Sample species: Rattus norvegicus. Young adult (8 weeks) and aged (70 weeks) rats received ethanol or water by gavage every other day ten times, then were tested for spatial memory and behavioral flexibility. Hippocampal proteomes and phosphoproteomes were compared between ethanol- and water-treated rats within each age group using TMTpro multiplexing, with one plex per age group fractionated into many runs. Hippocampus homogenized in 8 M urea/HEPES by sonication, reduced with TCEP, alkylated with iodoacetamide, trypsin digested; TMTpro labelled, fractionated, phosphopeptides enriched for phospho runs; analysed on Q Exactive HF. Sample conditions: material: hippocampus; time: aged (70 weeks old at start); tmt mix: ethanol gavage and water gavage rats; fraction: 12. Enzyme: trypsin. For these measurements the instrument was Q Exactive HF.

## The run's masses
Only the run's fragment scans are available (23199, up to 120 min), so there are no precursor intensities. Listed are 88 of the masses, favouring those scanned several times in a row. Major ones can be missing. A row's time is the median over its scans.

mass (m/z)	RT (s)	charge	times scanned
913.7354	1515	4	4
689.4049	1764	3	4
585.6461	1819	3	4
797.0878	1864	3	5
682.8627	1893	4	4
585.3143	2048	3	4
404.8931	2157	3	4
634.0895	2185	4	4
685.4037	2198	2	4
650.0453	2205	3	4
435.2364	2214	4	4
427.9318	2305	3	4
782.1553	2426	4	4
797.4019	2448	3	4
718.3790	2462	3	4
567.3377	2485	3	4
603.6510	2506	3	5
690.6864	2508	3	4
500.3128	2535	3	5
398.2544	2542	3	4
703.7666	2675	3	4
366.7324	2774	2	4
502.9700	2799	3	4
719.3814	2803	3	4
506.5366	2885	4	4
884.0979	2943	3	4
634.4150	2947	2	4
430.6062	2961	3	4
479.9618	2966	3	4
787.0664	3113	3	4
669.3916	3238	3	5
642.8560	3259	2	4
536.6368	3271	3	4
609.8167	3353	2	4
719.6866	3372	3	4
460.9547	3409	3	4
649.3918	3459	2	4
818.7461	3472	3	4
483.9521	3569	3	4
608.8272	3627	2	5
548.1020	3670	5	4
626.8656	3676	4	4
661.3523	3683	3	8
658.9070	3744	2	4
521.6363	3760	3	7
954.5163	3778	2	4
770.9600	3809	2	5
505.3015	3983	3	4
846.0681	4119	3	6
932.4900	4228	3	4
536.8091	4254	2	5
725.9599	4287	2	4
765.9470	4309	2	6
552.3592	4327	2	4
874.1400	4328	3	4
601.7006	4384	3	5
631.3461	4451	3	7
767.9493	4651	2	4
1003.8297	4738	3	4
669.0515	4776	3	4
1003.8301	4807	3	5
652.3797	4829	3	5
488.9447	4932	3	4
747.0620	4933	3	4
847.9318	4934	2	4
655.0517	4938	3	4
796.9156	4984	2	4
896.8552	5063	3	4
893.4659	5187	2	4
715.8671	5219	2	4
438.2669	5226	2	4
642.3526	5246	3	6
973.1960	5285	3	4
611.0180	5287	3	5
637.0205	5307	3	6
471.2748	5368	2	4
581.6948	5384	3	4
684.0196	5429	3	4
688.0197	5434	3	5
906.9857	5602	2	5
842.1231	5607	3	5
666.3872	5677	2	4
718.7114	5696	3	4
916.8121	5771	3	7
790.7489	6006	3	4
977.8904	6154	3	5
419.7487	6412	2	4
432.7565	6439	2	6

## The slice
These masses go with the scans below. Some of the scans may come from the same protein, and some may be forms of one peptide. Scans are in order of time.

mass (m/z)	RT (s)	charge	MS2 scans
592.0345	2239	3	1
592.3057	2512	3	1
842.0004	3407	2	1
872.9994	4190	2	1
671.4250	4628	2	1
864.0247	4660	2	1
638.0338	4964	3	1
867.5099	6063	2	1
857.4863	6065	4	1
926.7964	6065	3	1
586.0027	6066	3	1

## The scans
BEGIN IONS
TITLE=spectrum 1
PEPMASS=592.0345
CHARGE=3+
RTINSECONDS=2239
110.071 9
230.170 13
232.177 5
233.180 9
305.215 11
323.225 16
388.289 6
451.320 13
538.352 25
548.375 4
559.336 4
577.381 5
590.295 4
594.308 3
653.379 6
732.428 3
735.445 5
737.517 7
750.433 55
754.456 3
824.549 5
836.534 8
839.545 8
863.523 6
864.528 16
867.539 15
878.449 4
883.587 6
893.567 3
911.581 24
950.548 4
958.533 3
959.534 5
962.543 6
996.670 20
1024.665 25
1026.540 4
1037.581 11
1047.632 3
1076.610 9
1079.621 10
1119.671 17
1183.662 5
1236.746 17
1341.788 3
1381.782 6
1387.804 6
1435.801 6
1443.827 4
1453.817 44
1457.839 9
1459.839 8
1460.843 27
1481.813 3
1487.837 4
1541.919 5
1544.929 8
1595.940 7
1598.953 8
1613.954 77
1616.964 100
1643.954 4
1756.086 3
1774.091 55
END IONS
Explained peaks: 451.320 -> y1+ | 538.352 -> y2+ | 653.379 -> y3+ | 750.433 -> y4+ | 863.523 -> y5+ | 950.548 -> y6+ | 1037.581 -> y7+ | 737.517 -> b1+ | 824.549 -> b2+ | 911.581 -> b3+ | 1024.665 -> b4+ | 1236.746 -> b6+ | 732.428 -> y4-H2O+ | 893.567 -> b3-H2O+ | 883.587 -> a3+ | 996.670 -> a4+ | 1774.091 -> parent+ | 305.215 -> intact tag
Putative peptide: [TMTpro]-K[TMTpro]SSLPN[Deamidated]SK[TMTpro] 99%
Protein: protein-tyrosine-phosphatase (Ptprd, A0ABK0LD14)

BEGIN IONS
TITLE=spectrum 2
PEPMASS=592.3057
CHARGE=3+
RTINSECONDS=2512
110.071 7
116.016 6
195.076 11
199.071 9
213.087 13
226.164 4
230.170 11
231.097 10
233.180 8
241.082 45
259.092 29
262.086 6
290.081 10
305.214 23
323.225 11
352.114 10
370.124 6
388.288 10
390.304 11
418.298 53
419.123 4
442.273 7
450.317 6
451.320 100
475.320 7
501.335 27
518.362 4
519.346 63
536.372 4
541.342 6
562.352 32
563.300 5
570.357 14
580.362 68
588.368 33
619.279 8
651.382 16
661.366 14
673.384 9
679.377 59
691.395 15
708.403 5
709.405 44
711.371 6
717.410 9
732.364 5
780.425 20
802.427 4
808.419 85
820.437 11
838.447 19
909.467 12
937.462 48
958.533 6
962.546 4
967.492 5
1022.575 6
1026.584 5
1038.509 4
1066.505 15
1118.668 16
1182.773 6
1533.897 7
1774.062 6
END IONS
Explained peaks: 451.320 -> y1+ | 226.164 -> y1++ | 580.362 -> y2+ | 709.405 -> y3+ | 838.447 -> y4+ | 967.492 -> y5+ | 418.298 -> b1+ | 519.346 -> b2+ | 679.377 -> b3+ | 808.419 -> b4+ | 937.462 -> b5+ | 1066.505 -> b6+ | 562.352 -> y2-H2O+ | 691.395 -> y3-H2O+ | 820.437 -> y4-H2O+ | 501.335 -> b2-H2O+ | 661.366 -> b3-H2O+ | 390.304 -> a1+ | 651.382 -> a3+ | 780.425 -> a4+ | 909.467 -> a5+ | 1038.509 -> a6+ | 231.097 -> int EE-CO | 241.082 -> int EE-H2O | 259.092 -> int EE | 262.086 -> int TC[Carbamidomethyl] | 290.081 -> int C[Carbamidomethyl]E | 419.123 -> int C[Carbamidomethyl]EE | 305.214 -> intact tag
Putative peptide: [TMTpro]-LTC[Carbamidomethyl]EEEEEK[TMTpro] 99%
Protein: SWI/SNF-related matrix-associated actin-dependent regulator of chromatin subfamily A member 4 (Smarca4, Q8K1P7)

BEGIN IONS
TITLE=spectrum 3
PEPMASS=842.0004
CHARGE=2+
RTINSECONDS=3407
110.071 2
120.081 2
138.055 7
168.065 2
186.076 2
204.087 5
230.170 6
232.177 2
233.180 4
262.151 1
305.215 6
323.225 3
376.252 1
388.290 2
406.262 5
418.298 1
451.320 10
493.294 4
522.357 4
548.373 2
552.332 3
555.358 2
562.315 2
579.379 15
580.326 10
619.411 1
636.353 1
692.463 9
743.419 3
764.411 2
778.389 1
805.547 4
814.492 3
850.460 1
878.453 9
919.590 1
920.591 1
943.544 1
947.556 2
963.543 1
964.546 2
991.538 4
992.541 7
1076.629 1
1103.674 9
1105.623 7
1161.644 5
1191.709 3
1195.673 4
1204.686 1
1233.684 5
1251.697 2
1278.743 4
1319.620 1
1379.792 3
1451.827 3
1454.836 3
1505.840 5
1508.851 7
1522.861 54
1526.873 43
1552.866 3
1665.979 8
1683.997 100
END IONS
Explained peaks: 451.320 -> y1+ | 522.357 -> y2+ | 579.379 -> y3+ | 692.463 -> y4+ | 805.547 -> y5+ | 919.590 -> y6+ | 1103.674 -> y8+ | 406.262 -> b1+ | 493.294 -> b2+ | 580.326 -> b3+ | 764.411 -> b5+ | 878.453 -> b6+ | 991.538 -> b7+ | 1161.644 -> b9+ | 562.315 -> b3-H2O+ | 850.460 -> a6+ | 963.543 -> a7+ | 305.215 -> intact tag | 920.591 -> y6+ iso1
Putative peptide: [TMTpro]-TSSPSNLLGAK[TMTpro] 99%
Protein: P2Y purinoceptor 12 (P2ry12, Q9EPX4)

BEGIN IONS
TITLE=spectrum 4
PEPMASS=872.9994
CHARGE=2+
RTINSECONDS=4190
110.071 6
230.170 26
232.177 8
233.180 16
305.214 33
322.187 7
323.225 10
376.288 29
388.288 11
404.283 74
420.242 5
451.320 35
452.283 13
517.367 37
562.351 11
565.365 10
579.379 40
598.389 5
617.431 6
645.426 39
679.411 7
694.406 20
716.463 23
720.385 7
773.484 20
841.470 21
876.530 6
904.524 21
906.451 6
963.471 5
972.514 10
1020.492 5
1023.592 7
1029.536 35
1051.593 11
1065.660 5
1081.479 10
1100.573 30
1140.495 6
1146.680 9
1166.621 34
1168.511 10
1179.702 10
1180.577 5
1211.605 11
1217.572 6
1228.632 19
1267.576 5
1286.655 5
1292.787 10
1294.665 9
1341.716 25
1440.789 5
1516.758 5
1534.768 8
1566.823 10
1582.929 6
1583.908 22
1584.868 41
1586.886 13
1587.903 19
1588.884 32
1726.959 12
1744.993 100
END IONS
Explained peaks: 451.320 -> y1+ | 579.379 -> y2+ | 694.406 -> y3+ | 841.470 -> y4+ | 972.514 -> y5+ | 1029.536 -> y6+ | 1100.573 -> y7+ | 1228.632 -> y8+ | 1341.716 -> y9+ | 404.283 -> b1+ | 517.367 -> b2+ | 645.426 -> b3+ | 716.463 -> b4+ | 773.484 -> b5+ | 904.524 -> b6+ | 1051.593 -> b7+ | 1166.621 -> b8+ | 562.351 -> y2-NH3+ | 1211.605 -> y8-NH3+ | 376.288 -> a1+ | 617.431 -> a3+ | 876.530 -> a6+ | 1023.592 -> a7+ | 1744.993 -> parent+ | 305.214 -> intact tag
Putative peptide: [TMTpro]-VIQAGMFDQK[TMTpro] 99%
Protein: SWI/SNF-related matrix-associated actin-dependent regulator of chromatin subfamily A member 4 (Smarca4, Q8K1P7)

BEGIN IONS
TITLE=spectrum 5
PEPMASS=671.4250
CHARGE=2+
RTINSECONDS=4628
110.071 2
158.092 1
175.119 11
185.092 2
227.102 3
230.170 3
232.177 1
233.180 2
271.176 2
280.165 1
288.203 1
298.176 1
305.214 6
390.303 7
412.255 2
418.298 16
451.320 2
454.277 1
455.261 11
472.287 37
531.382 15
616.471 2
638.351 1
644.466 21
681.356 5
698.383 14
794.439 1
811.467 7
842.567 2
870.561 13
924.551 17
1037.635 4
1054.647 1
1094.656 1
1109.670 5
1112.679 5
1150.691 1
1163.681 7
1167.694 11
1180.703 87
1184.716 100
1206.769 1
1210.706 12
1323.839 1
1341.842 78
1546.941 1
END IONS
Explained peaks: 175.119 -> y1+ | 288.203 -> y2+ | 472.287 -> y4+ | 698.383 -> y6+ | 811.467 -> y7+ | 924.551 -> y8+ | 418.298 -> b1+ | 531.382 -> b2+ | 644.466 -> b3+ | 870.561 -> b5+ | 1054.647 -> b7+ | 158.092 -> y1-NH3+ | 271.176 -> y2-NH3+ | 454.277 -> y4-H2O+ | 455.261 -> y4-NH3+ | 681.356 -> y6-NH3+ | 794.439 -> y7-NH3+ | 390.303 -> a1+ | 616.471 -> a3+ | 842.567 -> a5+ | 1341.842 -> parent+ | 280.165 -> int PSI-H2O | 298.176 -> int PSI | 305.214 -> intact tag
Putative peptide: [TMTpro]-ILLPEPSIR 99%
Protein: Beta-adrenergic receptor kinase 1 (Grk2, P26817)

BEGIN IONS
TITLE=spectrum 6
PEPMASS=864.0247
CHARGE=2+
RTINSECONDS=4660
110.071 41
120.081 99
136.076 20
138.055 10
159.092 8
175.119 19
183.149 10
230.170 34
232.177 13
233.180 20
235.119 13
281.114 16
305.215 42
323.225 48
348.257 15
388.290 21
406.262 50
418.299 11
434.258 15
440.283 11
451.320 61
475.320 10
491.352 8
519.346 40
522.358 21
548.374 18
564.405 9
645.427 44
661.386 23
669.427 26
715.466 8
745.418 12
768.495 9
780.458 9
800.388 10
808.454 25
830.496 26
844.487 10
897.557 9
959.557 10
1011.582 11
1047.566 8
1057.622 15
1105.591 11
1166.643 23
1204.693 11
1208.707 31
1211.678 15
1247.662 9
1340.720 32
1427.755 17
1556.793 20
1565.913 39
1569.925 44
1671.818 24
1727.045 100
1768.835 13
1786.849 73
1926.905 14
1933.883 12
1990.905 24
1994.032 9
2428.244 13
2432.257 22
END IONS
Explained peaks: 451.320 -> y1+ | 522.358 -> y2+ | 669.427 -> y3+ | 768.495 -> y4+ | 1011.582 -> y6+ | 406.262 -> b1+ | 519.346 -> b2+ | 715.466 -> b4+ | 830.496 -> b5+ | 1057.622 -> b7+ | 1204.693 -> b8+ | 491.352 -> a2+ | 120.081 -> imm. F | 305.215 -> intact tag
Putative peptide: [TMTpro]-TLPVDQVFAK[TMTpro] at M+1 99%
Protein: protein-tyrosine-phosphatase (Ptprd, A0ABK0LD14)

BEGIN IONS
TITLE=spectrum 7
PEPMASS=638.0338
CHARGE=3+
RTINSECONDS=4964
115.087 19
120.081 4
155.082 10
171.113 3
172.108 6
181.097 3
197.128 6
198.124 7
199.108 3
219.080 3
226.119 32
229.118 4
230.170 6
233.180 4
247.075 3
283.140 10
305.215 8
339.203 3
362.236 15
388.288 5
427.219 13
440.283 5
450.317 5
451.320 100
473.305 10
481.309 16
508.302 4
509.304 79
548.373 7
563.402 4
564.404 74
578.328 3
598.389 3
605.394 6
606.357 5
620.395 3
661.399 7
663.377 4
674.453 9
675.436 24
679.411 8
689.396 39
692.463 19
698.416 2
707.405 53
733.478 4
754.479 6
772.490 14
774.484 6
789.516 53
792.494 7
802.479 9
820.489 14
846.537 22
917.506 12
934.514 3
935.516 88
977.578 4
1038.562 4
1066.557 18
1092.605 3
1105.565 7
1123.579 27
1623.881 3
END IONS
Explained peaks: 451.320 -> y1+ | 564.404 -> y2+ | 692.463 -> y3+ | 789.516 -> y4+ | 846.537 -> y5+ | 977.578 -> y6+ | 1092.605 -> y7+ | 362.236 -> b1+ | 509.304 -> b2+ | 606.357 -> b3+ | 707.405 -> b4+ | 820.489 -> b5+ | 935.516 -> b6+ | 1066.557 -> b7+ | 1123.579 -> b8+ | 674.453 -> y3-H2O+ | 675.436 -> y3-NH3+ | 772.490 -> y4-NH3+ | 689.396 -> b4-H2O+ | 802.479 -> b5-H2O+ | 917.506 -> b6-H2O+ | 1105.565 -> b8-H2O+ | 481.309 -> a2+ | 679.411 -> a4+ | 792.494 -> a5+ | 1038.562 -> a7+ | 155.082 -> int GP | 171.113 -> int PT-CO | 181.097 -> int PT-H2O | 198.124 -> int PQ-CO | 199.108 -> int PT | 219.080 -> int DM-CO | 226.119 -> int PQ | 229.118 -> int ID | 247.075 -> int DM | 283.140 -> int GPQ | 339.203 -> int PQL | 427.219 -> int PTID | 120.081 -> imm. F | 305.215 -> intact tag
Putative peptide: [TMTpro]-GFPTIDMGPQLK[TMTpro] 99%
Protein: protein-tyrosine-phosphatase (Ptprd, A0ABK0LD14)

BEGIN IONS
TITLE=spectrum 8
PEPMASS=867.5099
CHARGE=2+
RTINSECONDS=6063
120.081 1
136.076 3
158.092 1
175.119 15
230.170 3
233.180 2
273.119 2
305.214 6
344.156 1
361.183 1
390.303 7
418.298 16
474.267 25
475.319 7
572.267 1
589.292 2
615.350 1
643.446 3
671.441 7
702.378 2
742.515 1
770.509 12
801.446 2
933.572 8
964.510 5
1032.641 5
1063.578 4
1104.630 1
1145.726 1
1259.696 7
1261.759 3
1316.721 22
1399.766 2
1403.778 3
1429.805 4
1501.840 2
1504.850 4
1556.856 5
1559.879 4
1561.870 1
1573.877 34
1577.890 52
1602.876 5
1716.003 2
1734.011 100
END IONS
Explained peaks: 175.119 -> y1+ | 361.183 -> y3+ | 474.267 -> y4+ | 589.292 -> y5+ | 702.378 -> y6+ | 801.446 -> y7+ | 964.510 -> y8+ | 1063.578 -> y9+ | 1259.696 -> y11+ | 1316.721 -> y12+ | 418.298 -> b1+ | 475.319 -> b2+ | 671.441 -> b4+ | 770.509 -> b5+ | 933.572 -> b6+ | 1032.641 -> b7+ | 1145.726 -> b8+ | 158.092 -> y1-NH3+ | 273.119 -> y2-NH3+ | 344.156 -> y3-NH3+ | 572.267 -> y5-NH3+ | 390.303 -> a1+ | 643.446 -> a4+ | 742.515 -> a5+ | 1734.011 -> parent+ | 136.076 -> imm. Y | 305.214 -> intact tag
Putative peptide: [TMTpro]-LGPVVYVLDLADR 99%
Protein: E3 ubiquitin-protein ligase MARCHF5 (Marchf5, B0BNF6)

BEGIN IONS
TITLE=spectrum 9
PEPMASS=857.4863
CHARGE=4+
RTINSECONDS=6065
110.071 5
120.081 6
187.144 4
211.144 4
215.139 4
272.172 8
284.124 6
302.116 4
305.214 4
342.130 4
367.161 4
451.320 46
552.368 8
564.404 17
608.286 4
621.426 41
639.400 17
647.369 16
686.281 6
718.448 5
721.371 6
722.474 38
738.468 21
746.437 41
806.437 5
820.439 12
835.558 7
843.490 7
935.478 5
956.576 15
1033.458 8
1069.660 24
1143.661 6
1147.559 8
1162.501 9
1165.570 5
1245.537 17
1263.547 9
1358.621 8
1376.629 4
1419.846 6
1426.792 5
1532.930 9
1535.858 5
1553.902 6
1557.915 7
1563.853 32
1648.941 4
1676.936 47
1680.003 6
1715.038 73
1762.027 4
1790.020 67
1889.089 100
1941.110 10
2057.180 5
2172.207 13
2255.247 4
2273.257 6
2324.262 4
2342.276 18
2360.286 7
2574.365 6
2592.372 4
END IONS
Explained peaks: 451.320 -> y1+ | 564.404 -> y2+ | 621.426 -> y3+ | 722.474 -> y4+ | 835.558 -> y5+ | 647.369 -> b3+ | 746.437 -> b4+ | 843.490 -> b5+ | 956.576 -> b6+ | 1069.660 -> b7+ | 1426.792 -> b10+ | 1563.853 -> b11+ | 1676.936 -> b12+ | 1790.020 -> b13+ | 1889.089 -> b14+ | 2057.180 -> b16+ | 2172.207 -> b17+ | 2273.257 -> b18+ | 2360.286 -> b19+ | 2592.372 -> b21+ | 2255.247 -> b18-H2O+ | 2342.276 -> b19-H2O+ | 2574.365 -> b21-H2O+ | 1535.858 -> a11+ | 1648.941 -> a12+ | 1762.027 -> a13+ | 187.144 -> int TL-CO | 211.144 -> int PL | 215.139 -> int TL | 284.124 -> int PAD | 608.286 -> int PMEHL | 721.371 -> int PMEHLI | 110.071 -> imm. H | 305.214 -> intact tag
Putative peptide: [TMTpro]-DINVPLLPMEHLIVPADTSMTLTGLK[TMTpro] 99%
Protein: protein-tyrosine-phosphatase (Ptprd, A0ABK0LD14)

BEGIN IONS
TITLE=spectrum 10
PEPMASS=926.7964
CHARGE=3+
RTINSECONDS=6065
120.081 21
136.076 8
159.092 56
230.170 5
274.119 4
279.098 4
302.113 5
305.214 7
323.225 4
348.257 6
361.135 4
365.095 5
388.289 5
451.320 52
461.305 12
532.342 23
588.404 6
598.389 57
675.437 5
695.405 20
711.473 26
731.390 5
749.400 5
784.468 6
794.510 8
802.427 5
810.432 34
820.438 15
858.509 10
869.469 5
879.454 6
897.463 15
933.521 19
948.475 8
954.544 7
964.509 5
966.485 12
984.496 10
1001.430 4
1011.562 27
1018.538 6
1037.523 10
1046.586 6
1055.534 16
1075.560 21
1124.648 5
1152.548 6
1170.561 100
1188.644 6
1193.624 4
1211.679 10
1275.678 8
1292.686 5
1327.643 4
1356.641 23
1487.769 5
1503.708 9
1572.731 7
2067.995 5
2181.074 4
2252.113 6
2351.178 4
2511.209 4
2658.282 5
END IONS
Explained peaks: 451.320 -> y1+ | 598.389 -> y2+ | 711.473 -> y3+ | 858.509 -> y4+ | 1018.538 -> y5+ | 1075.560 -> y6+ | 1188.644 -> y7+ | 1275.678 -> y8+ | 461.305 -> b2+ | 532.342 -> b3+ | 695.405 -> b4+ | 810.432 -> b5+ | 897.463 -> b6+ | 984.496 -> b7+ | 1055.534 -> b8+ | 1170.561 -> b9+ | 1356.641 -> b10+ | 1503.708 -> b11+ | 794.510 -> y4-CH4SO+ | 954.544 -> y5-CH4SO+ | 1011.562 -> y6-CH4SO+ | 1124.648 -> y7-CH4SO+ | 1211.679 -> y8-CH4SO+ | 879.454 -> b6-H2O+ | 966.485 -> b7-H2O+ | 1037.523 -> b8-H2O+ | 1152.548 -> b9-H2O+ | 1572.731 -> b12-H2O+ | 869.469 -> a6+ | 274.119 -> int DW-CO | 279.098 -> int YD | 302.113 -> int DW | 361.135 -> int DSSA | 365.095 -> int GC[Carbamidomethyl]M[Oxidation] | 120.081 -> imm. F | 136.076 -> imm. Y | 159.092 -> imm. W | 305.214 -> intact tag
Putative peptide: [TMTpro]-GVAYDSSADWFSLGC[Carbamidomethyl]M[Oxidation]LFK[TMTpro] 99%
Protein: Beta-adrenergic receptor kinase 1 (Grk2, P26817)

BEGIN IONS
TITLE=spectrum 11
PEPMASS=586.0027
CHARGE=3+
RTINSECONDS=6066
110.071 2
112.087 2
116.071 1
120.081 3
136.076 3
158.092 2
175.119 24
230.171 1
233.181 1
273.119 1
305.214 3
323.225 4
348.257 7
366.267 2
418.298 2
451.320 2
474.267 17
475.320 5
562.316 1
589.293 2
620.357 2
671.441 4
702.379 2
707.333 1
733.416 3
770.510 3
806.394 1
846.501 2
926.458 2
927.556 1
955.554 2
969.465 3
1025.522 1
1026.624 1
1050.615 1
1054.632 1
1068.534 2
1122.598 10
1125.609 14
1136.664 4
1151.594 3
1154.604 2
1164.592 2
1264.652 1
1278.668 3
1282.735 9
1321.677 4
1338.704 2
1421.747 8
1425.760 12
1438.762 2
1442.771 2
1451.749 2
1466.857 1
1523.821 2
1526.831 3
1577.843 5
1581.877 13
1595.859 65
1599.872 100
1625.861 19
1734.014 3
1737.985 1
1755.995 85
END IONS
Explained peaks: nothing assigned
Putative peptide: no confident match

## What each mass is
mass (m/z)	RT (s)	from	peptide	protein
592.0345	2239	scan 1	[TMTpro]-K[TMTpro]SSLPN[Deamidated]SK[TMTpro]	Ptprd
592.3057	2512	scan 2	[TMTpro]-LTC[Carbamidomethyl]EEEEEK[TMTpro]	Smarca4
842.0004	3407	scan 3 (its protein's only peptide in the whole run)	[TMTpro]-TSSPSNLLGAK[TMTpro]	P2ry12 (rests on one peptide)
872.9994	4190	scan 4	[TMTpro]-VIQAGMFDQK[TMTpro]	Smarca4
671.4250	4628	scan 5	[TMTpro]-ILLPEPSIR	Grk2
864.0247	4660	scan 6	[TMTpro]-TLPVDQVFAK[TMTpro] at M+1	Ptprd
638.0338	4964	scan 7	[TMTpro]-GFPTIDMGPQLK[TMTpro]	Ptprd
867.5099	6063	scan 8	[TMTpro]-LGPVVYVLDLADR	Marchf5
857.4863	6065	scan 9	[TMTpro]-DINVPLLPMEHLIVPADTSMTLTGLK[TMTpro]	Ptprd
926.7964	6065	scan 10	[TMTpro]-GVAYDSSADWFSLGC[Carbamidomethyl]M[Oxidation]LFK[TMTpro]	Grk2
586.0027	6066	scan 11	not assigned	-

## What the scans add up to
- Scans 1, 6, 7 and 9: 4 peptides of protein-tyrosine-phosphatase (Ptprd, A0ABK0LD14). These scans cover residues 131-142, 963-988, 1016-1025 and 1304-1311 of its 1929 residues.
- Scans 2 and 4: 2 peptides of SWI/SNF-related matrix-associated actin-dependent regulator of chromatin subfamily A member 4 (Smarca4, Q8K1P7). These scans cover residues 1228-1237 and 1324-1332 of its 1613 residues.
- Scans 5 and 10: 2 peptides of Beta-adrenergic receptor kinase 1 (Grk2, P26817). These scans cover residues 32-40 and 365-383 of its 689 residues.